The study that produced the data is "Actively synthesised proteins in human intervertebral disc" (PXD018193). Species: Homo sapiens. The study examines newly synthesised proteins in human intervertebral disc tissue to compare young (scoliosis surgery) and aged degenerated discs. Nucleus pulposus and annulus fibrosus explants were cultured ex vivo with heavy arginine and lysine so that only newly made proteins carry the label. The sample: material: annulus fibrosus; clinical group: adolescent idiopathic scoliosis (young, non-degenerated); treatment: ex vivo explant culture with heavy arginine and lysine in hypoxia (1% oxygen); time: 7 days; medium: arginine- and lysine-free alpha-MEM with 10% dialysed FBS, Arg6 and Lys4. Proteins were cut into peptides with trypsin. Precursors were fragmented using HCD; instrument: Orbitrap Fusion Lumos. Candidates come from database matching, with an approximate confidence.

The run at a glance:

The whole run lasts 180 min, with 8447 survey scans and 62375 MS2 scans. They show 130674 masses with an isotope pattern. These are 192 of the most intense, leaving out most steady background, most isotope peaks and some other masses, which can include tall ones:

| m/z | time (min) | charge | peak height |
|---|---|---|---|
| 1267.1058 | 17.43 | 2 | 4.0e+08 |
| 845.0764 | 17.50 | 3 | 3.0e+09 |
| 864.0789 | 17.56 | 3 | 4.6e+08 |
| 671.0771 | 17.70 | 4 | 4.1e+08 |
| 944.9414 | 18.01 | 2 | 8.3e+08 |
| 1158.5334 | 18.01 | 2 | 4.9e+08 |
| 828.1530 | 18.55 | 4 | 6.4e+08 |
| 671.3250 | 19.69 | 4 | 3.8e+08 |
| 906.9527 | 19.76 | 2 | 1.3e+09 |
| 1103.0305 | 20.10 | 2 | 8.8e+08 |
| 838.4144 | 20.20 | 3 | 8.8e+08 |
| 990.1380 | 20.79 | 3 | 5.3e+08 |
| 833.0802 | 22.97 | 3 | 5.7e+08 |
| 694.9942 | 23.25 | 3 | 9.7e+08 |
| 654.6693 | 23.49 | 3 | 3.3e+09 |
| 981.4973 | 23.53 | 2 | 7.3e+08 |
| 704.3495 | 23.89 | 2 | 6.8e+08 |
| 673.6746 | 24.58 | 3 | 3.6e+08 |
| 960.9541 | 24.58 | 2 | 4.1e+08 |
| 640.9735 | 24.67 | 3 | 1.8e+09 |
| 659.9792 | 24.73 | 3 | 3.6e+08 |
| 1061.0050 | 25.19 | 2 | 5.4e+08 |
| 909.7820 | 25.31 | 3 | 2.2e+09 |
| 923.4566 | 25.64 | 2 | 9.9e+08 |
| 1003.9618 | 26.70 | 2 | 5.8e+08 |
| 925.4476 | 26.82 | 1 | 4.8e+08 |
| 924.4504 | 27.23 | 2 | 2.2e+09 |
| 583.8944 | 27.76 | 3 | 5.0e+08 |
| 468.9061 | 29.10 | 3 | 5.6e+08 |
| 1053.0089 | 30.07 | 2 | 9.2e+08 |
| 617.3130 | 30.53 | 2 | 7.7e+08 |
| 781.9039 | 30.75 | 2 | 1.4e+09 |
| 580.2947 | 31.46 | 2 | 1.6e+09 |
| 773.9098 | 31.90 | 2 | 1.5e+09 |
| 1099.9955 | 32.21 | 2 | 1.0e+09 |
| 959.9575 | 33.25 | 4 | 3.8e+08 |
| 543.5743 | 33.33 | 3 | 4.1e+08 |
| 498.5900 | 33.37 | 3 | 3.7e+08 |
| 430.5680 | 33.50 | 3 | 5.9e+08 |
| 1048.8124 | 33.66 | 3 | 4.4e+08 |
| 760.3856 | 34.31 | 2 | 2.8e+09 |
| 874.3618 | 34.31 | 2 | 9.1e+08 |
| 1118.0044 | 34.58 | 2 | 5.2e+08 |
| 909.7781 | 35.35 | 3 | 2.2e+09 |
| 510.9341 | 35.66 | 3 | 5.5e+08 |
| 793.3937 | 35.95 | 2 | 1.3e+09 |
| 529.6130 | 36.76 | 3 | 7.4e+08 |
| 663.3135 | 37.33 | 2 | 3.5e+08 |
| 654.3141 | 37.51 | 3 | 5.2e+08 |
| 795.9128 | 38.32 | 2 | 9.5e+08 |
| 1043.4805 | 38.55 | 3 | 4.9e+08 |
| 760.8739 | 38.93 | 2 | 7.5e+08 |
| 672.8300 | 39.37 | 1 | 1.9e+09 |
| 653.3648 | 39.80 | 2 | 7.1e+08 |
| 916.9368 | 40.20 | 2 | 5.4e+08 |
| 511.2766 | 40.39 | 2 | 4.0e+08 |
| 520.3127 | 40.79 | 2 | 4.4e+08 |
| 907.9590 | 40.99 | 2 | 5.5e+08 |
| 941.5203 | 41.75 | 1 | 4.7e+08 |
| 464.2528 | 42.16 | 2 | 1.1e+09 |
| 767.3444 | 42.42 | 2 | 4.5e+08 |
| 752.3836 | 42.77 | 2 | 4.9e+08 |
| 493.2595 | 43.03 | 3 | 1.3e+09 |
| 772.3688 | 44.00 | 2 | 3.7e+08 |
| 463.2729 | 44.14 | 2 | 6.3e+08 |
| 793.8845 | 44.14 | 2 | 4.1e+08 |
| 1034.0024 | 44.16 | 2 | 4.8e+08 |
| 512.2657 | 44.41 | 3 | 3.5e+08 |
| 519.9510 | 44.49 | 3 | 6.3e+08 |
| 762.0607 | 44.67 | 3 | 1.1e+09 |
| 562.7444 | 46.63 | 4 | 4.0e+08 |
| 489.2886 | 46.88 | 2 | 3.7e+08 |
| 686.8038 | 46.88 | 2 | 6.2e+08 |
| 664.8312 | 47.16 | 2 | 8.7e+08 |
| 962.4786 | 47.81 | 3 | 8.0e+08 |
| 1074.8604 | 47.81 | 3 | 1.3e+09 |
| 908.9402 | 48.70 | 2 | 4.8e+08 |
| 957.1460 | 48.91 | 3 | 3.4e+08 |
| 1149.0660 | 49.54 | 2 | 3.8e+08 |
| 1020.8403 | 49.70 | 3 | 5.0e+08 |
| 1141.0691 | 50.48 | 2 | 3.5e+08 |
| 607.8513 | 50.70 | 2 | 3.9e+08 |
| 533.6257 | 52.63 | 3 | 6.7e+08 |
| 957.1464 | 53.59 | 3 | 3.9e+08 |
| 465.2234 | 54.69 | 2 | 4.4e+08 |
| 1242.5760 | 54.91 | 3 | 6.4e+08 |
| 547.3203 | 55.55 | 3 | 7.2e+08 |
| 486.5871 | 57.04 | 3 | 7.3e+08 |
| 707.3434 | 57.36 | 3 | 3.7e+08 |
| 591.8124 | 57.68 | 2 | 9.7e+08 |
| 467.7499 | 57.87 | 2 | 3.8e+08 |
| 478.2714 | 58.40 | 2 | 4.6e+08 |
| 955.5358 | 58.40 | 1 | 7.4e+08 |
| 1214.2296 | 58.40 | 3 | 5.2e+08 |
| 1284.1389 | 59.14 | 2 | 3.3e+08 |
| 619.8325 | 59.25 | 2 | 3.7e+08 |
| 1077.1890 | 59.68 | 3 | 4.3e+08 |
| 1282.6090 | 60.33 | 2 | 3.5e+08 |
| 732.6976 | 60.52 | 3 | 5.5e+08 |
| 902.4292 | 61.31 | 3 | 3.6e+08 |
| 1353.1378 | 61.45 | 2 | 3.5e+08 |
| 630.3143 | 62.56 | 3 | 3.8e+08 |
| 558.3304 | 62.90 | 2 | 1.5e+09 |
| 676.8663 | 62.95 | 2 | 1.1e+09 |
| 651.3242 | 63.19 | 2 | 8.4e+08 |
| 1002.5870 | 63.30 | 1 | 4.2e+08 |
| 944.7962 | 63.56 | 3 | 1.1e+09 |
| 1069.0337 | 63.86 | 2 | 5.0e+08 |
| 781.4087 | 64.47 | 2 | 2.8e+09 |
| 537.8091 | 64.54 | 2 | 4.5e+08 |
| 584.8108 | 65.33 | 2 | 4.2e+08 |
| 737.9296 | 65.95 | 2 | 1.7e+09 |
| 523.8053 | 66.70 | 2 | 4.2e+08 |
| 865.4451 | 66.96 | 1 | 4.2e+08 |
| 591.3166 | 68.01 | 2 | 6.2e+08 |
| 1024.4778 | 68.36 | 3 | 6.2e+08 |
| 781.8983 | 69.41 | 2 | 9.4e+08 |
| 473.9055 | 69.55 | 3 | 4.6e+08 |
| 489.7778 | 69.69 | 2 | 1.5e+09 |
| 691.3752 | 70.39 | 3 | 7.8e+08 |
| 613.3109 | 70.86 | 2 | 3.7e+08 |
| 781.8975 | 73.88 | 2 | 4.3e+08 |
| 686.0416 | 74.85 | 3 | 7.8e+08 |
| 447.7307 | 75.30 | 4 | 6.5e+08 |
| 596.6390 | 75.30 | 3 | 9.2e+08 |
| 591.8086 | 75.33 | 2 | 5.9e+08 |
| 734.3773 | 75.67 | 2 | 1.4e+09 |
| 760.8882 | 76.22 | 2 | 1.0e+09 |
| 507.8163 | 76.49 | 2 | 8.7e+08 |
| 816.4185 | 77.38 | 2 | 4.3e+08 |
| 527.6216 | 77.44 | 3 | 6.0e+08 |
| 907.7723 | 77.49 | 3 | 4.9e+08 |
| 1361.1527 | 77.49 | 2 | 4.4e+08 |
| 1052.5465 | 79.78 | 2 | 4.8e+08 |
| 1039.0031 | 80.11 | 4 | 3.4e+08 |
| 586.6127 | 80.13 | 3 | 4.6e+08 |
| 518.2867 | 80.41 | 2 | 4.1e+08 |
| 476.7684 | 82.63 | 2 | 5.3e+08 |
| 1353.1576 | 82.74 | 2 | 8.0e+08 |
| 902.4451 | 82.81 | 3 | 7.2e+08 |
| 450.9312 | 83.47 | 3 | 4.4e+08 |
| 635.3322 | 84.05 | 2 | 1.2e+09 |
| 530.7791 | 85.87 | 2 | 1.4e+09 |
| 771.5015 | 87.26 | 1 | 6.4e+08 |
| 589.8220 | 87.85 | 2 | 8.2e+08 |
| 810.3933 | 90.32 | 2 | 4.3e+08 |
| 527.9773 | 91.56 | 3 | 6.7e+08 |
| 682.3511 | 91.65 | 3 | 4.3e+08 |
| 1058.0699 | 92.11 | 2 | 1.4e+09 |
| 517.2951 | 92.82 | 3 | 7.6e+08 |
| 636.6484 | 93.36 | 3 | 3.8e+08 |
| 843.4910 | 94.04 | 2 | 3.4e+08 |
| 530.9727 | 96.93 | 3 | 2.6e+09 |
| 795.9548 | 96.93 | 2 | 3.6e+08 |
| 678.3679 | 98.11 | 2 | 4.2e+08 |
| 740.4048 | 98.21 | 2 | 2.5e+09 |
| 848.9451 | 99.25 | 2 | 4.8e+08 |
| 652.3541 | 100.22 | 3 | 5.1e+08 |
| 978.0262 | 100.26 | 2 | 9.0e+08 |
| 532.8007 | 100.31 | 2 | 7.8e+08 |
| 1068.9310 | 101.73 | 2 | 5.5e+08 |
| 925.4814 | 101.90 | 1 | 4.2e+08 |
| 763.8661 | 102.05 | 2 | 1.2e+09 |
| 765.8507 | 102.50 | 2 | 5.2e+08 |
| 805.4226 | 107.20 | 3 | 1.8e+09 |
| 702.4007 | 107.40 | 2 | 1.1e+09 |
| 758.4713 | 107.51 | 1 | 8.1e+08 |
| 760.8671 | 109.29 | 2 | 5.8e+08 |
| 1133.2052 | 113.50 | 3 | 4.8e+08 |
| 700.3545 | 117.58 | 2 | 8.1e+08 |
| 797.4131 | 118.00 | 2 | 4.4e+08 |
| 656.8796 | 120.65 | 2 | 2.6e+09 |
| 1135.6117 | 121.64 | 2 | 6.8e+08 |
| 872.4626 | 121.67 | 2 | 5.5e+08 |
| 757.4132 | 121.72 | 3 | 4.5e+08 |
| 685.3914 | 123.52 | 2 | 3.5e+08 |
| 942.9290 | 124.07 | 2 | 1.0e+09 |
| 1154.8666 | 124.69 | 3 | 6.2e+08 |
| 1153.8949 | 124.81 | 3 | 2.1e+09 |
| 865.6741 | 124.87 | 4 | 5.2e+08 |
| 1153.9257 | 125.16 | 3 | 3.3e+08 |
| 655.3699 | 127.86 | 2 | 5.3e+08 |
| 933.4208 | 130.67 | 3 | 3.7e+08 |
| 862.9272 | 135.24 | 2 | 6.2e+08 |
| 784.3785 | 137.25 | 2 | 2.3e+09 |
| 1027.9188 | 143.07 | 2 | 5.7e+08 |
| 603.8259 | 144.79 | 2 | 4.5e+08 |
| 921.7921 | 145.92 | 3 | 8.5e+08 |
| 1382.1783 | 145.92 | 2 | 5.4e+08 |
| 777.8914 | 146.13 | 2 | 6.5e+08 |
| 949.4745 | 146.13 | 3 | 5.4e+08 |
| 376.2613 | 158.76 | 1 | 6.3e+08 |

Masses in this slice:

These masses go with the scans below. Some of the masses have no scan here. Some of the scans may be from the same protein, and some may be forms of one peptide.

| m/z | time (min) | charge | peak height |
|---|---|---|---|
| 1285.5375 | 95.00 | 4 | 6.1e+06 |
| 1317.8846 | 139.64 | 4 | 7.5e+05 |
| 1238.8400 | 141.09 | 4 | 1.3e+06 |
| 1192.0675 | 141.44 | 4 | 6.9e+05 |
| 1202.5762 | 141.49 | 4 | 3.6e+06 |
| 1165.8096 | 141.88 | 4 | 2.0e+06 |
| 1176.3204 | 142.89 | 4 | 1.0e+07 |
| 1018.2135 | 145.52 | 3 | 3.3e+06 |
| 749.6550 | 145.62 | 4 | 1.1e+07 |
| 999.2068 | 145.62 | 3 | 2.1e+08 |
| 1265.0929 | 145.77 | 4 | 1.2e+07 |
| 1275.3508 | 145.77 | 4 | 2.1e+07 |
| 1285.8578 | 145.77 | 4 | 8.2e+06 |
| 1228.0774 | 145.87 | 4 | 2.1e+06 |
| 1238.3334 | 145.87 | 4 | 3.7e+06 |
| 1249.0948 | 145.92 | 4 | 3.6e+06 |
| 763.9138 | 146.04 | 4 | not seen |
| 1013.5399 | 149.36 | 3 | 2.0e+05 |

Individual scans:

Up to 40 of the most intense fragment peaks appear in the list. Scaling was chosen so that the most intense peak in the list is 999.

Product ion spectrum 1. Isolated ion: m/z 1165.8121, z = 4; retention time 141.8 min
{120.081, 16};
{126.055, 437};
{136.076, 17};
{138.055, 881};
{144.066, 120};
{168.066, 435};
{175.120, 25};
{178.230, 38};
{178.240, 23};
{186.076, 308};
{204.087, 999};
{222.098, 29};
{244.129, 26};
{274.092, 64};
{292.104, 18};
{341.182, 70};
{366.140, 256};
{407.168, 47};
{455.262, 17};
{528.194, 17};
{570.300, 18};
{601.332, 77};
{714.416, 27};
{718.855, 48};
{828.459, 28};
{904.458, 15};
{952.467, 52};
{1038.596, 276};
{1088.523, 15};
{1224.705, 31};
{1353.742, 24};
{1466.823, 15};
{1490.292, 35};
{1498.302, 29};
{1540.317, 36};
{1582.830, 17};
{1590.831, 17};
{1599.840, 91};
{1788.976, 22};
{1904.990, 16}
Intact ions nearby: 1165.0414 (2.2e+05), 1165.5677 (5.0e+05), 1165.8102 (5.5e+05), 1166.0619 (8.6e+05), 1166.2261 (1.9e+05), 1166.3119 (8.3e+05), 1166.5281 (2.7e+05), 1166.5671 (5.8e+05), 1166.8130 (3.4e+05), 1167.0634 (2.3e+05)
Match: LNNLTFLYLDHNALESVPLNLPESLR carrying about 1664 Da of N-glycan of unsettled composition, taking the precursor as the M+1 isotope peak - 90%
Protein: Mimecan (OGN, P20774)
What each peak is:
{120.081, 16} imm. F;
{126.055, 437} n/a;
{136.076, 17} imm. Y;
{138.055, 881} HexNAc fragment oxonium;
{144.066, 120} HexNAc fragment oxonium;
{168.066, 435} HexNAc-2H2O oxonium;
{175.120, 25} y1;
{178.230, 38} n/a;
{178.240, 23} n/a;
{186.076, 308} HexNAc-H2O oxonium;
{204.087, 999} HexNAc oxonium;
{222.098, 29} n/a;
{244.129, 26} y4-NH3^2+;
{274.092, 64} n/a;
{292.104, 18} n/a;
{341.182, 70} n/a;
{366.140, 256} HexHexNAc oxonium;
{407.168, 47} n/a;
{455.262, 17} b4;
{528.194, 17} Hex2HexNAc oxonium;
{570.300, 18} n/a;
{601.332, 77} y5;
{714.416, 27} y6;
{718.855, 48} n/a;
{828.459, 28} y7;
{904.458, 15} n/a;
{952.467, 52} n/a;
{1038.596, 276} y9;
{1088.523, 15} n/a;
{1224.705, 31} y11;
{1353.742, 24} y12;
{1466.823, 15} y13;
{1490.292, 35} n/a;
{1498.302, 29} Y0^2+;
{1540.317, 36} n/a;
{1582.830, 17} n/a;
{1590.831, 17} n/a;
{1599.840, 91} Y1^2+;
{1788.976, 22} y16;
{1904.990, 16} n/a

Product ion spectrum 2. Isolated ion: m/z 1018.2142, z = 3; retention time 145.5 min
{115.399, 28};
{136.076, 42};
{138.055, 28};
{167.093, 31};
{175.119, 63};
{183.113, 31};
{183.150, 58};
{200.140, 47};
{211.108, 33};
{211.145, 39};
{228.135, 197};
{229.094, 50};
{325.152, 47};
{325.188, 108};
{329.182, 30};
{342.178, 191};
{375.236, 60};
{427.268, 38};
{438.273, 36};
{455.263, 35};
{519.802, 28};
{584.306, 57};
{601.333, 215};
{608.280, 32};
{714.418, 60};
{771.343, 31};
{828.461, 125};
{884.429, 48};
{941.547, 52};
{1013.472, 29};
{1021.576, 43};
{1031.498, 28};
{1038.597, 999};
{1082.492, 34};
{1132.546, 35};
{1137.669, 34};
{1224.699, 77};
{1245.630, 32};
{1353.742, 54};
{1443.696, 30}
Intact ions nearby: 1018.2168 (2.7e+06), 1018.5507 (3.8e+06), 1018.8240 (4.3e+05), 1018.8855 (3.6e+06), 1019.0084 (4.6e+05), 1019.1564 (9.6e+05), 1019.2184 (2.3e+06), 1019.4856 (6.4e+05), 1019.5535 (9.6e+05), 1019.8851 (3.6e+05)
Match: LNNLTFLYLDH(cam)NALESVPLNLPESLR - 55%; LNNLTFLYLD(cam)HNALESVPLNLPESLR - 5%; something else - 40%
Too few site-determining ions to place the modification firmly.
Protein: Mimecan (OGN, P20774), if the peptide is right
What each peak is (first sequence):
{115.399, 28} n/a;
{136.076, 42} imm. Y;
{138.055, 28} n/a;
{167.093, 31} n/a;
{175.119, 63} y1;
{183.113, 31} n/a;
{183.150, 58} internal PL-CO;
{200.140, 47} a2;
{211.108, 33} b2-NH3;
{211.145, 39} internal PL;
{228.135, 197} b2;
{229.094, 50} internal NN;
{325.152, 47} b3-NH3;
{325.188, 108} internal PLN;
{329.182, 30} internal NLT;
{342.178, 191} b3;
{375.236, 60} y3;
{427.268, 38} a4;
{438.273, 36} internal PLNL;
{455.263, 35} b4;
{519.802, 28} y9^2+;
{584.306, 57} y5-NH3;
{601.333, 215} y5;
{608.280, 32} n/a;
{714.418, 60} y6;
{771.343, 31} n/a;
{828.461, 125} y7;
{884.429, 48} n/a;
{941.547, 52} y8;
{1013.472, 29} n/a;
{1021.576, 43} y9-NH3;
{1031.498, 28} n/a;
{1038.597, 999} y9;
{1082.492, 34} n/a;
{1132.546, 35} n/a;
{1137.669, 34} y10;
{1224.699, 77} y11;
{1245.630, 32} n/a;
{1353.742, 54} y12;
{1443.696, 30} n/a

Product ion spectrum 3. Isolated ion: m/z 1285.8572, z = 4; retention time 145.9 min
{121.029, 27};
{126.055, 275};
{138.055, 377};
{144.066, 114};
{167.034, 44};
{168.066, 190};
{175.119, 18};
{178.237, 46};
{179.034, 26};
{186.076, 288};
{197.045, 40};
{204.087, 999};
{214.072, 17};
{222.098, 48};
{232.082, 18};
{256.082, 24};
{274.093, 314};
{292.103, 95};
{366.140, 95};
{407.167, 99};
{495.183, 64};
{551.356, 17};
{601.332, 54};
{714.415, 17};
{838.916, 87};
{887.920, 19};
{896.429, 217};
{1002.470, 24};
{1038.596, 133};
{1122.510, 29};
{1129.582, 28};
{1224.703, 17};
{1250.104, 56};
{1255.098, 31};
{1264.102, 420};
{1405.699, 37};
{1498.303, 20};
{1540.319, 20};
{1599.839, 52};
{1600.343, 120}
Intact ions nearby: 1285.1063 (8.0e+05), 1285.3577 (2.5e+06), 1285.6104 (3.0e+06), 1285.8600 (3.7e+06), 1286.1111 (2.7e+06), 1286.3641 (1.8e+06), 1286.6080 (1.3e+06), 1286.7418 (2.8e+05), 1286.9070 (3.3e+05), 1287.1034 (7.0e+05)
Match: LNNLTFLYLDHNALESVPLNLPESLR carrying about 2143 Da of N-glycan of unsettled composition, taking the precursor as the M+2 isotope peak - 90%
Protein: Mimecan (OGN, P20774)
What each peak is:
{121.029, 27} n/a;
{126.055, 275} n/a;
{138.055, 377} HexNAc fragment oxonium;
{144.066, 114} HexNAc fragment oxonium;
{167.034, 44} n/a;
{168.066, 190} HexNAc-2H2O oxonium;
{175.119, 18} y1;
{178.237, 46} n/a;
{179.034, 26} n/a;
{186.076, 288} HexNAc-H2O oxonium;
{197.045, 40} n/a;
{204.087, 999} HexNAc oxonium;
{214.072, 17} n/a;
{222.098, 48} n/a;
{232.082, 18} n/a;
{256.082, 24} n/a;
{274.093, 314} n/a;
{292.103, 95} n/a;
{366.140, 95} HexHexNAc oxonium;
{407.167, 99} n/a;
{495.183, 64} n/a;
{551.356, 17} n/a;
{601.332, 54} y5;
{714.415, 17} y6;
{838.916, 87} n/a;
{887.920, 19} n/a;
{896.429, 217} n/a;
{1002.470, 24} n/a;
{1038.596, 133} y9;
{1122.510, 29} n/a;
{1129.582, 28} n/a;
{1224.703, 17} y11;
{1250.104, 56} n/a;
{1255.098, 31} n/a;
{1264.102, 420} n/a;
{1405.699, 37} n/a;
{1498.303, 20} Y0^2+;
{1540.319, 20} n/a;
{1599.839, 52} Y1^2+;
{1600.343, 120} Y1^2+ isotope

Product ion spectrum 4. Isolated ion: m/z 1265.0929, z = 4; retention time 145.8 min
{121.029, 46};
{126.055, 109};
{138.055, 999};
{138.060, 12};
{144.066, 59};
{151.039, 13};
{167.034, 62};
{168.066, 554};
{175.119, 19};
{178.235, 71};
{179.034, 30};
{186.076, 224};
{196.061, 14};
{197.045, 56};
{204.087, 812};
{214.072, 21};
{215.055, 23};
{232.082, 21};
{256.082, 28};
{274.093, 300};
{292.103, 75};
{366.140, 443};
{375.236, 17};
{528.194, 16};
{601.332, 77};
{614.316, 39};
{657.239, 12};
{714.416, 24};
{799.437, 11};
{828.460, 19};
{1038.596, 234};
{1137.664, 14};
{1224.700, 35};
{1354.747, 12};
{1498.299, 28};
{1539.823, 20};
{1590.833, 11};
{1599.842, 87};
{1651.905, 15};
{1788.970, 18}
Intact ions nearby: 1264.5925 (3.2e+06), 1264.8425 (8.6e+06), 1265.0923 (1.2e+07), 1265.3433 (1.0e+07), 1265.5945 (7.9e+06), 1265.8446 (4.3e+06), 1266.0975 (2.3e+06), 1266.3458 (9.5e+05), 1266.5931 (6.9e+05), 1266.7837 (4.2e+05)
Match: LNNLTFLYLDHNALESVPLNLPESLR, glycosylated (about 2061 Da of glycan, composition uncertain), taking the precursor as the M+1 isotope peak - 90%
Protein: Mimecan (OGN, P20774)
What each peak is:
{121.029, 46} n/a;
{126.055, 109} n/a;
{138.055, 999} HexNAc fragment oxonium;
{138.060, 12} n/a;
{144.066, 59} HexNAc fragment oxonium;
{151.039, 13} n/a;
{167.034, 62} n/a;
{168.066, 554} HexNAc-2H2O oxonium;
{175.119, 19} y1;
{178.235, 71} n/a;
{179.034, 30} n/a;
{186.076, 224} HexNAc-H2O oxonium;
{196.061, 14} n/a;
{197.045, 56} n/a;
{204.087, 812} HexNAc oxonium;
{214.072, 21} n/a;
{215.055, 23} n/a;
{232.082, 21} n/a;
{256.082, 28} n/a;
{274.093, 300} n/a;
{292.103, 75} n/a;
{366.140, 443} HexHexNAc oxonium;
{375.236, 17} y3;
{528.194, 16} Hex2HexNAc oxonium;
{601.332, 77} y5;
{614.316, 39} n/a;
{657.239, 12} n/a;
{714.416, 24} y6;
{799.437, 11} b7-NH3;
{828.460, 19} y7;
{1038.596, 234} y9;
{1137.664, 14} y10;
{1224.700, 35} y11;
{1354.747, 12} n/a;
{1498.299, 28} Y0^2+;
{1539.823, 20} n/a;
{1590.833, 11} n/a;
{1599.842, 87} Y1^2+;
{1651.905, 15} y15;
{1788.970, 18} y16

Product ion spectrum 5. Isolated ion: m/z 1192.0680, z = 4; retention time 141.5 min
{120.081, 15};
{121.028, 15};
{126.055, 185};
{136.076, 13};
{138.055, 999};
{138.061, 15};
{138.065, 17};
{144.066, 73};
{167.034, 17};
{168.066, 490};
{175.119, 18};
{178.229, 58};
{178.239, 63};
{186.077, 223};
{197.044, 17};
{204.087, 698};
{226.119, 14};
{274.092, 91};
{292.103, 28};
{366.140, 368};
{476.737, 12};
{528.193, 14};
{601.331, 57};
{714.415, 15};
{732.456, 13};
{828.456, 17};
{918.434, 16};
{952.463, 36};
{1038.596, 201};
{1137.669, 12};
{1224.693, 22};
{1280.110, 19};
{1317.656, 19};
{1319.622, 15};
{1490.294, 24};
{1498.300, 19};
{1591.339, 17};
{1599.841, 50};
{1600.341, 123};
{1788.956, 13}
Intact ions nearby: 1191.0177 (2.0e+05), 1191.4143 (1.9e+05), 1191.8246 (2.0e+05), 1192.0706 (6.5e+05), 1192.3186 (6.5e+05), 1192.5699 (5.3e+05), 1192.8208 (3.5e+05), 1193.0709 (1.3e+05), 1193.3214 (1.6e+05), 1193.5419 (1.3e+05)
Match: LNNLTFLYLDHNALESVPLNLPESLR, glycosylated (about 1769 Da of glycan, composition uncertain), taking the precursor as the M+1 isotope peak - 90%
Protein: Mimecan (OGN, P20774)
What each peak is:
{120.081, 15} imm. F;
{121.028, 15} n/a;
{126.055, 185} n/a;
{136.076, 13} imm. Y;
{138.055, 999} HexNAc fragment oxonium;
{138.061, 15} n/a;
{138.065, 17} n/a;
{144.066, 73} HexNAc fragment oxonium;
{167.034, 17} n/a;
{168.066, 490} HexNAc-2H2O oxonium;
{175.119, 18} y1;
{178.229, 58} n/a;
{178.239, 63} n/a;
{186.077, 223} HexNAc-H2O oxonium;
{197.044, 17} n/a;
{204.087, 698} HexNAc oxonium;
{226.119, 14} n/a;
{274.092, 91} n/a;
{292.103, 28} n/a;
{366.140, 368} HexHexNAc oxonium;
{476.737, 12} n/a;
{528.193, 14} Hex2HexNAc oxonium;
{601.331, 57} y5;
{714.415, 15} y6;
{732.456, 13} n/a;
{828.456, 17} y7;
{918.434, 16} n/a;
{952.463, 36} n/a;
{1038.596, 201} y9;
{1137.669, 12} y10;
{1224.693, 22} y11;
{1280.110, 19} n/a;
{1317.656, 19} n/a;
{1319.622, 15} n/a;
{1490.294, 24} n/a;
{1498.300, 19} Y0^2+;
{1591.339, 17} n/a;
{1599.841, 50} Y1^2+;
{1600.341, 123} Y1^2+ isotope;
{1788.956, 13} y16

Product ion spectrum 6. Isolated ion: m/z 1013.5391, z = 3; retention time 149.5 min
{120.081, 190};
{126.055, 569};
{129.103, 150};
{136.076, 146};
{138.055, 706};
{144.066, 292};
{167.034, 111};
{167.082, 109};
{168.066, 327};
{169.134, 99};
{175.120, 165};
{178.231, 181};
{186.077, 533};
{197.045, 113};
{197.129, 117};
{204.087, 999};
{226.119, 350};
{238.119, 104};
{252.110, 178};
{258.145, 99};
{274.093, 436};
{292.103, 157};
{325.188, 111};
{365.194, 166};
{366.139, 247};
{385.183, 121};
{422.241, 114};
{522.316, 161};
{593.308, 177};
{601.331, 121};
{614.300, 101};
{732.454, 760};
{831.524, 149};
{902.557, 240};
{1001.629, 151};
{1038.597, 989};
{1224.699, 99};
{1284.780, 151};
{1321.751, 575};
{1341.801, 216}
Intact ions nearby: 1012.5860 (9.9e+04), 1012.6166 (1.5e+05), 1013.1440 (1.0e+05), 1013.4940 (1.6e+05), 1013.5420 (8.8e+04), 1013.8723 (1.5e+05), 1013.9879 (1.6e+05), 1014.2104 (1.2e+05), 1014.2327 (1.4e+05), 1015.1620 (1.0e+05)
Match: (carb)-LNNLTFLYLDHNALESVPLNLPESLR - 35%; something else - 65%
Protein: Mimecan (OGN, P20774), if the peptide is right
What each peak is:
{120.081, 190} imm. F;
{126.055, 569} n/a;
{129.103, 150} a1;
{136.076, 146} imm. Y;
{138.055, 706} n/a;
{144.066, 292} n/a;
{167.034, 111} n/a;
{167.082, 109} n/a;
{168.066, 327} n/a;
{169.134, 99} n/a;
{175.120, 165} y1;
{178.231, 181} n/a;
{186.077, 533} n/a;
{197.045, 113} n/a;
{197.129, 117} n/a;
{204.087, 999} n/a;
{226.119, 350} n/a;
{238.119, 104} n/a;
{252.110, 178} n/a;
{258.145, 99} n/a;
{274.093, 436} n/a;
{292.103, 157} n/a;
{325.188, 111} n/a;
{365.194, 166} n/a;
{366.139, 247} n/a;
{385.183, 121} b3;
{422.241, 114} n/a;
{522.316, 161} n/a;
{593.308, 177} n/a;
{601.331, 121} y5;
{614.300, 101} n/a;
{732.454, 760} n/a;
{831.524, 149} n/a;
{902.557, 240} n/a;
{1001.629, 151} n/a;
{1038.597, 989} y9;
{1224.699, 99} y11;
{1284.780, 151} n/a;
{1321.751, 575} n/a;
{1341.801, 216} n/a

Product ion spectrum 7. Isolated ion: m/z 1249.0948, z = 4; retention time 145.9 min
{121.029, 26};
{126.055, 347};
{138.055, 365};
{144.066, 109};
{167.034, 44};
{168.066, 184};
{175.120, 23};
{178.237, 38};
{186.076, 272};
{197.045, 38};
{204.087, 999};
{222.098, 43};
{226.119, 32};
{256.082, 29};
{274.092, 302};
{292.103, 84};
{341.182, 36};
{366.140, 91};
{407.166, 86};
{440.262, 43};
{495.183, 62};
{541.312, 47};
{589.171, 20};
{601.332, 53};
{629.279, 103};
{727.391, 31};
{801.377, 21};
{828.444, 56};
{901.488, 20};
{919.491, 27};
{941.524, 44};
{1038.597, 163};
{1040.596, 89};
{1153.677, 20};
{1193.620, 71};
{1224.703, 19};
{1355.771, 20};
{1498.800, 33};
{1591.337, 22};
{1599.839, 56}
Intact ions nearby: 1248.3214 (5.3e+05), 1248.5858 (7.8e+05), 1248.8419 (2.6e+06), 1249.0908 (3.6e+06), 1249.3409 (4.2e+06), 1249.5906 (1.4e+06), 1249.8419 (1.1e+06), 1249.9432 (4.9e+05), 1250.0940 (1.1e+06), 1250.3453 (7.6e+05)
Match: none found

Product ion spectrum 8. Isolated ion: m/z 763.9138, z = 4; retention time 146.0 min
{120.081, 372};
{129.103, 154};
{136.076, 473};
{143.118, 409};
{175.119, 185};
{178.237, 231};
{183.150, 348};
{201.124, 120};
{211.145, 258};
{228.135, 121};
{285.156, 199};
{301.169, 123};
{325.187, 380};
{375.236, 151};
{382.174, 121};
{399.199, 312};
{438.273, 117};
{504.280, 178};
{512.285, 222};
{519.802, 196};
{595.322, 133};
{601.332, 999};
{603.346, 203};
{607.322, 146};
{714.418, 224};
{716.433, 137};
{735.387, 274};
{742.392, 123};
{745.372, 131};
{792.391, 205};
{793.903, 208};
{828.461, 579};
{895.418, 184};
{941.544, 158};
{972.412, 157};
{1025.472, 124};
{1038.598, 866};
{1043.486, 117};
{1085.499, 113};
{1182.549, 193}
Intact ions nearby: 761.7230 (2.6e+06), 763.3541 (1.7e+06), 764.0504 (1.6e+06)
Match: (cam)-LNNLTFLYLDHNALESVPLNLPESLR - 40%; something else - 60%
Protein: Mimecan (OGN, P20774), if the peptide is right
What each peak is:
{120.081, 372} imm. F;
{129.103, 154} n/a;
{136.076, 473} imm. Y;
{143.118, 409} a1;
{175.119, 185} y1;
{178.237, 231} n/a;
{183.150, 348} internal PL-CO;
{201.124, 120} internal SL;
{211.145, 258} internal PL;
{228.135, 121} internal NL;
{285.156, 199} b2;
{301.169, 123} y5^2+;
{325.187, 380} internal PLN;
{375.236, 151} y3;
{382.174, 121} b3-NH3;
{399.199, 312} b3;
{438.273, 117} internal PLNL;
{504.280, 178} y4;
{512.285, 222} b4;
{519.802, 196} y9^2+;
{595.322, 133} b5-H2O;
{601.332, 999} y5;
{603.346, 203} n/a;
{607.322, 146} n/a;
{714.418, 224} y6;
{716.433, 137} n/a;
{735.387, 274} n/a;
{742.392, 123} b6-H2O;
{745.372, 131} n/a;
{792.391, 205} n/a;
{793.903, 208} b13^2+;
{828.461, 579} y7;
{895.418, 184} n/a;
{941.544, 158} y8;
{972.412, 157} n/a;
{1025.472, 124} n/a;
{1038.598, 866} y9;
{1043.486, 117} n/a;
{1085.499, 113} n/a;
{1182.549, 193} n/a

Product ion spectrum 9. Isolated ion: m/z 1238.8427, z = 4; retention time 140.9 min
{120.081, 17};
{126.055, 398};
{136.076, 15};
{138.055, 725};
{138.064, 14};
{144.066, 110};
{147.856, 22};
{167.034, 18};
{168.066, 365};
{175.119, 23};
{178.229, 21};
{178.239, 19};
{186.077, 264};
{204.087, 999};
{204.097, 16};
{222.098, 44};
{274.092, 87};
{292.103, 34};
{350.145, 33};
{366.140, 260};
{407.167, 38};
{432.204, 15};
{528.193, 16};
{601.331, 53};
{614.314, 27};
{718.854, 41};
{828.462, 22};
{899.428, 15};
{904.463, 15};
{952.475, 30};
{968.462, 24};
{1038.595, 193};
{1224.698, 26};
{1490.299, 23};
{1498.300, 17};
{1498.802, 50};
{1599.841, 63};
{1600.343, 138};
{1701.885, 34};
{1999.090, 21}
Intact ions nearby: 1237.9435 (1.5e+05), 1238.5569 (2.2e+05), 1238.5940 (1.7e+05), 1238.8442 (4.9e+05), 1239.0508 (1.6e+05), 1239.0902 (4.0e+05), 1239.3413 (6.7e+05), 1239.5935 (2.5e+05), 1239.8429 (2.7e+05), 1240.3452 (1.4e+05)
Match: LNNLTFLYLDHNALESVPLNLPESLR, glycosylated (about 1956 Da of glycan, composition uncertain), taking the precursor as the M+1 isotope peak - 90%
Protein: Mimecan (OGN, P20774)
What each peak is:
{120.081, 17} imm. F;
{126.055, 398} n/a;
{136.076, 15} imm. Y;
{138.055, 725} HexNAc fragment oxonium;
{138.064, 14} n/a;
{144.066, 110} HexNAc fragment oxonium;
{147.856, 22} n/a;
{167.034, 18} n/a;
{168.066, 365} HexNAc-2H2O oxonium;
{175.119, 23} y1;
{178.229, 21} n/a;
{178.239, 19} n/a;
{186.077, 264} HexNAc-H2O oxonium;
{204.087, 999} HexNAc oxonium;
{204.097, 16} n/a;
{222.098, 44} n/a;
{274.092, 87} n/a;
{292.103, 34} n/a;
{350.145, 33} n/a;
{366.140, 260} HexHexNAc oxonium;
{407.167, 38} n/a;
{432.204, 15} n/a;
{528.193, 16} Hex2HexNAc oxonium;
{601.331, 53} y5;
{614.314, 27} n/a;
{718.854, 41} n/a;
{828.462, 22} y7;
{899.428, 15} n/a;
{904.463, 15} n/a;
{952.475, 30} n/a;
{968.462, 24} n/a;
{1038.595, 193} y9;
{1224.698, 26} y11;
{1490.299, 23} n/a;
{1498.300, 17} Y0^2+;
{1498.802, 50} Y0^2+ isotope;
{1599.841, 63} Y1^2+;
{1600.343, 138} Y1^2+ isotope;
{1701.885, 34} n/a;
{1999.090, 21} n/a

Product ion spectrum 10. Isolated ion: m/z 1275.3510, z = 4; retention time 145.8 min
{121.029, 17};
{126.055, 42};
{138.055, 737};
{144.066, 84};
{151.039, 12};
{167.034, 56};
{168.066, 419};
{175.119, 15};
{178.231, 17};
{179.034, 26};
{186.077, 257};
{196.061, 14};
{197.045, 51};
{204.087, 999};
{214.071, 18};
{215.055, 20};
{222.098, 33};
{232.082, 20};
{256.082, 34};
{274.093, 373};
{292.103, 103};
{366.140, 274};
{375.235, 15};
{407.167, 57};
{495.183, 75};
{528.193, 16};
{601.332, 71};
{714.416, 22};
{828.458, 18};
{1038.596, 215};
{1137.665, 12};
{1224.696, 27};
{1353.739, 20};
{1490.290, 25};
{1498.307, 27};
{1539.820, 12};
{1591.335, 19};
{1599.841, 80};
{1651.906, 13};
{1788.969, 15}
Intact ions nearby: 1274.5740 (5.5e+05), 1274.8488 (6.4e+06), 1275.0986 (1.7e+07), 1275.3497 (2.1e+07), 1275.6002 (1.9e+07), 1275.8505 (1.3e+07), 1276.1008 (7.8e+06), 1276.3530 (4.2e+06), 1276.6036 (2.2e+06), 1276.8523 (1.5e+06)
Match: LNNLTFLYLDHNALESVPLNLPESLR with an N-glycan of about 2102 Da, composition not settled, taking the precursor as the M+1 isotope peak - 90%
Protein: Mimecan (OGN, P20774)
What each peak is:
{121.029, 17} n/a;
{126.055, 42} n/a;
{138.055, 737} HexNAc fragment oxonium;
{144.066, 84} HexNAc fragment oxonium;
{151.039, 12} n/a;
{167.034, 56} n/a;
{168.066, 419} HexNAc-2H2O oxonium;
{175.119, 15} y1;
{178.231, 17} n/a;
{179.034, 26} n/a;
{186.077, 257} HexNAc-H2O oxonium;
{196.061, 14} n/a;
{197.045, 51} n/a;
{204.087, 999} HexNAc oxonium;
{214.071, 18} n/a;
{215.055, 20} n/a;
{222.098, 33} n/a;
{232.082, 20} n/a;
{256.082, 34} n/a;
{274.093, 373} n/a;
{292.103, 103} n/a;
{366.140, 274} HexHexNAc oxonium;
{375.235, 15} y3;
{407.167, 57} n/a;
{495.183, 75} n/a;
{528.193, 16} Hex2HexNAc oxonium;
{601.332, 71} y5;
{714.416, 22} y6;
{828.458, 18} y7;
{1038.596, 215} y9;
{1137.665, 12} y10;
{1224.696, 27} y11;
{1353.739, 20} y12;
{1490.290, 25} n/a;
{1498.307, 27} Y0^2+;
{1539.820, 12} n/a;
{1591.335, 19} n/a;
{1599.841, 80} Y1^2+;
{1651.906, 13} y15;
{1788.969, 15} y16

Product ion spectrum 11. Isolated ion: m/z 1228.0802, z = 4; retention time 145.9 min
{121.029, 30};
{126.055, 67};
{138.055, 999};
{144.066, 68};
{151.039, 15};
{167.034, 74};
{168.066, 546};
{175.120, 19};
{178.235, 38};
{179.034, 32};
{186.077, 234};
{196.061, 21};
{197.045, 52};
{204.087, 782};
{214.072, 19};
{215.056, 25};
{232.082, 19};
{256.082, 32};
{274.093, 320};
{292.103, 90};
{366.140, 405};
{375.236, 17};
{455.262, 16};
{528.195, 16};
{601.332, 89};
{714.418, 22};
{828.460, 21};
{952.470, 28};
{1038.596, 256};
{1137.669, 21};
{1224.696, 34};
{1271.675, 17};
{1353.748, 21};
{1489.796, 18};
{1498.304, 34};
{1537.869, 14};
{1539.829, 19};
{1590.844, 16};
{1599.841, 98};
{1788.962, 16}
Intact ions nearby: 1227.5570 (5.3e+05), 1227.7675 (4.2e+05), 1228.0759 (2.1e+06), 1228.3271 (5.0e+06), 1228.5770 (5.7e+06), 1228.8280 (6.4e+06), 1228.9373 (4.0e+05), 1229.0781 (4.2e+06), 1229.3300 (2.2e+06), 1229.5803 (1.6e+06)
Match: LNN(HexNAc4Hex5NeuAc1)LTFLYLDHNALESVPLNLPESLR - 90%
Protein: Mimecan (OGN, P20774)
What each peak is:
{121.029, 30} n/a;
{126.055, 67} n/a;
{138.055, 999} HexNAc fragment oxonium;
{144.066, 68} HexNAc fragment oxonium;
{151.039, 15} n/a;
{167.034, 74} n/a;
{168.066, 546} HexNAc-2H2O oxonium;
{175.120, 19} y1;
{178.235, 38} n/a;
{179.034, 32} n/a;
{186.077, 234} HexNAc-H2O oxonium;
{196.061, 21} n/a;
{197.045, 52} n/a;
{204.087, 782} HexNAc oxonium;
{214.072, 19} n/a;
{215.056, 25} n/a;
{232.082, 19} n/a;
{256.082, 32} n/a;
{274.093, 320} NeuAc-H2O oxonium;
{292.103, 90} NeuAc oxonium;
{366.140, 405} HexHexNAc oxonium;
{375.236, 17} y3;
{455.262, 16} b4;
{528.195, 16} Hex2HexNAc oxonium;
{601.332, 89} y5;
{714.418, 22} y6;
{828.460, 21} y7;
{952.470, 28} n/a;
{1038.596, 256} y9;
{1137.669, 21} y10;
{1224.696, 34} y11;
{1271.675, 17} n/a;
{1353.748, 21} y12;
{1489.796, 18} n/a;
{1498.304, 34} Y0^2+;
{1537.869, 14} y14;
{1539.829, 19} n/a;
{1590.844, 16} n/a;
{1599.841, 98} Y1^2+;
{1788.962, 16} y16

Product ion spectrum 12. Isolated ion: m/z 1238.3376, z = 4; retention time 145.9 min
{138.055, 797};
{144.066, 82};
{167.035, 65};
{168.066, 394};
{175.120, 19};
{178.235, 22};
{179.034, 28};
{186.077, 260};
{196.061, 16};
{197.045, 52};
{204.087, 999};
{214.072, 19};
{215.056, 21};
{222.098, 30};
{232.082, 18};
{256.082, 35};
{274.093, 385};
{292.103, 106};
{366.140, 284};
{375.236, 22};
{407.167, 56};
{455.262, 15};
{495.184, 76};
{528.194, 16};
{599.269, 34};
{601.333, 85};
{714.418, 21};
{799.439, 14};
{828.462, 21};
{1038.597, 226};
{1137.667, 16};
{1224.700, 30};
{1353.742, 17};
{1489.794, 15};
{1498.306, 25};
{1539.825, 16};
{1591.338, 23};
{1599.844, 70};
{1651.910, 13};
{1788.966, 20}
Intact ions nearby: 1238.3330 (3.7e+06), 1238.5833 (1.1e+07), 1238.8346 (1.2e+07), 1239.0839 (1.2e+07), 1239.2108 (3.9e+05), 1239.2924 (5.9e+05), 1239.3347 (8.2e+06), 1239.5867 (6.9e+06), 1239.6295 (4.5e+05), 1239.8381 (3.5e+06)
Match: LNNLTFLYLDHNALESVPLNLPESLR carrying about 1955 Da of N-glycan of unsettled composition - 90%
Protein: Mimecan (OGN, P20774)
What each peak is:
{138.055, 797} HexNAc fragment oxonium;
{144.066, 82} HexNAc fragment oxonium;
{167.035, 65} n/a;
{168.066, 394} HexNAc-2H2O oxonium;
{175.120, 19} y1;
{178.235, 22} n/a;
{179.034, 28} n/a;
{186.077, 260} HexNAc-H2O oxonium;
{196.061, 16} n/a;
{197.045, 52} n/a;
{204.087, 999} HexNAc oxonium;
{214.072, 19} n/a;
{215.056, 21} n/a;
{222.098, 30} n/a;
{232.082, 18} n/a;
{256.082, 35} n/a;
{274.093, 385} NeuAc-H2O oxonium;
{292.103, 106} NeuAc oxonium;
{366.140, 284} HexHexNAc oxonium;
{375.236, 22} y3;
{407.167, 56} n/a;
{455.262, 15} b4;
{495.184, 76} n/a;
{528.194, 16} Hex2HexNAc oxonium;
{599.269, 34} n/a;
{601.333, 85} y5;
{714.418, 21} y6;
{799.439, 14} b7-NH3;
{828.462, 21} y7;
{1038.597, 226} y9;
{1137.667, 16} y10;
{1224.700, 30} y11;
{1353.742, 17} y12;
{1489.794, 15} n/a;
{1498.306, 25} Y0^2+;
{1539.825, 16} n/a;
{1591.338, 23} n/a;
{1599.844, 70} Y1^2+;
{1651.910, 13} y15;
{1788.966, 20} y16

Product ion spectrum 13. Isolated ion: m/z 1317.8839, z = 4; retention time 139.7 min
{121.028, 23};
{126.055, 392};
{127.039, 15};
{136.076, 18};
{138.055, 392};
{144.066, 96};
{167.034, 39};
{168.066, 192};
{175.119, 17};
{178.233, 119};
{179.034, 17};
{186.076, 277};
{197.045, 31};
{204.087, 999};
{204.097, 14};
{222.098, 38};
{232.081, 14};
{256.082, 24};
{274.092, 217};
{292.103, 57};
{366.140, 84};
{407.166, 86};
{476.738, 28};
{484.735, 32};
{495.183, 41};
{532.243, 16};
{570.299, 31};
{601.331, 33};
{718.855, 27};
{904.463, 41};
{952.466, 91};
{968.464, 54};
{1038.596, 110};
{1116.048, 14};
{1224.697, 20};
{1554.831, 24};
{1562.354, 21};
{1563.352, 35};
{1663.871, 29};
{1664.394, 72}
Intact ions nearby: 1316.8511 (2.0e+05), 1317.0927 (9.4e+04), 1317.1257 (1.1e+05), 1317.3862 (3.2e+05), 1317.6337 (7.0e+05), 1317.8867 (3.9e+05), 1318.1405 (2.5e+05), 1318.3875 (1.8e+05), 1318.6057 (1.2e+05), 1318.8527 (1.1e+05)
Match: no peptide assigned

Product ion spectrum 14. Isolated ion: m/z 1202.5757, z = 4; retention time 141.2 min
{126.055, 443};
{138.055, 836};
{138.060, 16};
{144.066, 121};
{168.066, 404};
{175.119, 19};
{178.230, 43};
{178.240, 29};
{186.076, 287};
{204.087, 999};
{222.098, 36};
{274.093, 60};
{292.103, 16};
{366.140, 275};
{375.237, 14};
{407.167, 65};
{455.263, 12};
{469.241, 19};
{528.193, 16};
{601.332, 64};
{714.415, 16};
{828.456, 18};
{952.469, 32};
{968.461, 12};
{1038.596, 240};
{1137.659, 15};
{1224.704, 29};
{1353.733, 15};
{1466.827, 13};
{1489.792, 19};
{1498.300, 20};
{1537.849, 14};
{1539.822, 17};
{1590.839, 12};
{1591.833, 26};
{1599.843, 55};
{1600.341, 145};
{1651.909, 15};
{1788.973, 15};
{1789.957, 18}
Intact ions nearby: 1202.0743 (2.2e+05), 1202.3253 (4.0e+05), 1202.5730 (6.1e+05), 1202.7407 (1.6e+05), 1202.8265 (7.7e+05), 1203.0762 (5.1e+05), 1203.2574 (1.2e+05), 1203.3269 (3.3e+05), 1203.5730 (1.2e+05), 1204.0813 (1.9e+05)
Match: LNNLTFLYLDHNALESVPLNLPESLR carrying about 1810 Da of N-glycan of unsettled composition, taking the precursor as the M+2 isotope peak - 90%
Protein: Mimecan (OGN, P20774)
What each peak is:
{126.055, 443} n/a;
{138.055, 836} HexNAc fragment oxonium;
{138.060, 16} n/a;
{144.066, 121} HexNAc fragment oxonium;
{168.066, 404} HexNAc-2H2O oxonium;
{175.119, 19} y1;
{178.230, 43} n/a;
{178.240, 29} n/a;
{186.076, 287} HexNAc-H2O oxonium;
{204.087, 999} HexNAc oxonium;
{222.098, 36} n/a;
{274.093, 60} n/a;
{292.103, 16} n/a;
{366.140, 275} HexHexNAc oxonium;
{375.237, 14} y3;
{407.167, 65} n/a;
{455.263, 12} b4;
{469.241, 19} n/a;
{528.193, 16} Hex2HexNAc oxonium;
{601.332, 64} y5;
{714.415, 16} y6;
{828.456, 18} y7;
{952.469, 32} n/a;
{968.461, 12} n/a;
{1038.596, 240} y9;
{1137.659, 15} y10;
{1224.704, 29} y11;
{1353.733, 15} y12;
{1466.827, 13} y13;
{1489.792, 19} n/a;
{1498.300, 20} Y0^2+;
{1537.849, 14} y14;
{1539.822, 17} n/a;
{1590.839, 12} n/a;
{1591.833, 26} n/a;
{1599.843, 55} Y1^2+;
{1600.341, 145} Y1^2+ isotope;
{1651.909, 15} y15;
{1788.973, 15} y16;
{1789.957, 18} n/a

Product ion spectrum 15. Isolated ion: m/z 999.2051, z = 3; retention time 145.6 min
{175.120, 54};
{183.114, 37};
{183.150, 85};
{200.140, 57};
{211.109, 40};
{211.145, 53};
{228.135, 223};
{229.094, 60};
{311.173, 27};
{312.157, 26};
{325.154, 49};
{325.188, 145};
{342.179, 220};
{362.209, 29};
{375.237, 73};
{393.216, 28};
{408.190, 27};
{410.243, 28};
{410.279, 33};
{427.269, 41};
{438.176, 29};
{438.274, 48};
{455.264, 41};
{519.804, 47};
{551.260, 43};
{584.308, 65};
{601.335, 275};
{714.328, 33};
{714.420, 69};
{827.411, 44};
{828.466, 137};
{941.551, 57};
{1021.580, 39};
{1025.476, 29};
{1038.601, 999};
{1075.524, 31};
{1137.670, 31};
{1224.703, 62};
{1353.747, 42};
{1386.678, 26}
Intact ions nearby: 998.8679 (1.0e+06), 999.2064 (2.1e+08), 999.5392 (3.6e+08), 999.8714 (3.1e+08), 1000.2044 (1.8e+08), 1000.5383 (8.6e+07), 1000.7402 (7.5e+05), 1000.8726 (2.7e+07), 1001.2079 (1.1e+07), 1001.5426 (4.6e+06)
Match: LNNLTFLYLDHNALESVPLNLPESLR - 99%
Protein: Mimecan (OGN, P20774)
What each peak is:
{175.120, 54} y1;
{183.114, 37} n/a;
{183.150, 85} internal PL-CO;
{200.140, 57} a2;
{211.109, 40} b2-NH3;
{211.145, 53} internal PL;
{228.135, 223} b2;
{229.094, 60} internal NN;
{311.173, 27} n/a;
{312.157, 26} n/a;
{325.154, 49} b3-NH3;
{325.188, 145} internal PLN;
{342.179, 220} b3;
{362.209, 29} internal LTF;
{375.237, 73} y3;
{393.216, 28} n/a;
{408.190, 27} n/a;
{410.243, 28} n/a;
{410.279, 33} n/a;
{427.269, 41} a4;
{438.176, 29} internal DHNA;
{438.274, 48} internal PLNL;
{455.264, 41} b4;
{519.804, 47} y9^2+;
{551.260, 43} n/a;
{584.308, 65} y5-NH3;
{601.335, 275} y5;
{714.328, 33} n/a;
{714.420, 69} y6;
{827.411, 44} n/a;
{828.466, 137} y7;
{941.551, 57} y8;
{1021.580, 39} y9-NH3;
{1025.476, 29} n/a;
{1038.601, 999} y9;
{1075.524, 31} n/a;
{1137.670, 31} y10;
{1224.703, 62} y11;
{1353.747, 42} y12;
{1386.678, 26} n/a

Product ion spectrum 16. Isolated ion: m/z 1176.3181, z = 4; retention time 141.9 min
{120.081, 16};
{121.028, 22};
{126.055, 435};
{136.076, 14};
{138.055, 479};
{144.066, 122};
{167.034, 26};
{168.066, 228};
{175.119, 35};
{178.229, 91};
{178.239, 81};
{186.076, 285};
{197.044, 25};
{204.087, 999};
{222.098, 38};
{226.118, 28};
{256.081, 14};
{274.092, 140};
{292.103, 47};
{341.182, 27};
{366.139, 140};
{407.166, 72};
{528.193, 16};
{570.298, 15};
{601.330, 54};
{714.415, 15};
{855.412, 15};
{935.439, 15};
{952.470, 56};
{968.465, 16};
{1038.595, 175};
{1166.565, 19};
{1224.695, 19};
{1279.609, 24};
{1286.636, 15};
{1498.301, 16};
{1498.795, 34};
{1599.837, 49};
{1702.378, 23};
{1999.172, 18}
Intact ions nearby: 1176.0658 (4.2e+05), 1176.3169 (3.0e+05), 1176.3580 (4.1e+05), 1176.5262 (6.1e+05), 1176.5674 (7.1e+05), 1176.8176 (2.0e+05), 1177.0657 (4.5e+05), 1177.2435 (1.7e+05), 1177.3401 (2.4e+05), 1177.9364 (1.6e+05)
Match: LNNLTFLYLDHNALESVPLNLPESLR plus an N-glycan near 1705 Da; its composition is open, taking the precursor as the M+2 isotope peak - 90%
Protein: Mimecan (OGN, P20774)
What each peak is:
{120.081, 16} imm. F;
{121.028, 22} n/a;
{126.055, 435} n/a;
{136.076, 14} imm. Y;
{138.055, 479} HexNAc fragment oxonium;
{144.066, 122} HexNAc fragment oxonium;
{167.034, 26} n/a;
{168.066, 228} HexNAc-2H2O oxonium;
{175.119, 35} y1;
{178.229, 91} n/a;
{178.239, 81} n/a;
{186.076, 285} HexNAc-H2O oxonium;
{197.044, 25} n/a;
{204.087, 999} HexNAc oxonium;
{222.098, 38} n/a;
{226.118, 28} n/a;
{256.081, 14} n/a;
{274.092, 140} n/a;
{292.103, 47} n/a;
{341.182, 27} n/a;
{366.139, 140} HexHexNAc oxonium;
{407.166, 72} n/a;
{528.193, 16} Hex2HexNAc oxonium;
{570.298, 15} n/a;
{601.330, 54} y5;
{714.415, 15} y6;
{855.412, 15} n/a;
{935.439, 15} n/a;
{952.470, 56} n/a;
{968.465, 16} n/a;
{1038.595, 175} y9;
{1166.565, 19} n/a;
{1224.695, 19} y11;
{1279.609, 24} n/a;
{1286.636, 15} n/a;
{1498.301, 16} Y0^2+;
{1498.795, 34} Y0^2+ isotope;
{1599.837, 49} Y1^2+;
{1702.378, 23} n/a;
{1999.172, 18} n/a

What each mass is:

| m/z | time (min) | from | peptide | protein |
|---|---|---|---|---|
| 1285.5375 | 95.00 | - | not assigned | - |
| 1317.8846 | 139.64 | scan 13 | not assigned | - |
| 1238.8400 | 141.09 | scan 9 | LNNLTFLYLDHNALESVPLNLPESLR, glycosylated (about 1956 Da of glycan, composition uncertain), taking the precursor as the M+1 isotope peak | OGN |
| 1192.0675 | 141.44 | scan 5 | LNNLTFLYLDHNALESVPLNLPESLR plus an N-glycan near 1769 Da; its composition is open, taking the precursor as the M+1 isotope peak | OGN |
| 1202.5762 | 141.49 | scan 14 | LNNLTFLYLDHNALESVPLNLPESLR plus an N-glycan near 1810 Da; its composition is open, taking the precursor as the M+2 isotope peak | OGN |
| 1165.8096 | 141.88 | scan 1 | LNNLTFLYLDHNALESVPLNLPESLR, glycosylated (about 1664 Da of glycan, composition uncertain), taking the precursor as the M+1 isotope peak | OGN |
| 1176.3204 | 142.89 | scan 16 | LNNLTFLYLDHNALESVPLNLPESLR carrying about 1705 Da of N-glycan of unsettled composition, taking the precursor as the M+2 isotope peak | OGN |
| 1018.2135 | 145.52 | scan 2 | LNNLTFLYLDH(cam)NALESVPLNLPESLR (uncertain) | OGN, if the peptide is right |
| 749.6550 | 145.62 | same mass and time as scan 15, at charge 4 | LNNLTFLYLDHNALESVPLNLPESLR | OGN |
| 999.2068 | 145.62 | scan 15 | LNNLTFLYLDHNALESVPLNLPESLR | OGN |
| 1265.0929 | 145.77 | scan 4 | LNNLTFLYLDHNALESVPLNLPESLR, glycosylated (about 2061 Da of glycan, composition uncertain), taking the precursor as the M+1 isotope peak | OGN |
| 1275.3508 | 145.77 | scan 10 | LNNLTFLYLDHNALESVPLNLPESLR plus an N-glycan near 2102 Da; its composition is open, taking the precursor as the M+1 isotope peak | OGN |
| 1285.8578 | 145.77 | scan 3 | LNNLTFLYLDHNALESVPLNLPESLR carrying about 2143 Da of N-glycan of unsettled composition, taking the precursor as the M+2 isotope peak | OGN |
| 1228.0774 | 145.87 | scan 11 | LNN(HexNAc4Hex5NeuAc1)LTFLYLDHNALESVPLNLPESLR | OGN |
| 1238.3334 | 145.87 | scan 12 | LNNLTFLYLDHNALESVPLNLPESLR plus an N-glycan near 1955 Da; its composition is open | OGN |
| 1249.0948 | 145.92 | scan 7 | not assigned | - |
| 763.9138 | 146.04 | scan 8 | (cam)-LNNLTFLYLDHNALESVPLNLPESLR (only a guess) | OGN, if the peptide is right |
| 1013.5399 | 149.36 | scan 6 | (carb)-LNNLTFLYLDHNALESVPLNLPESLR (only a guess) | OGN, if the peptide is right |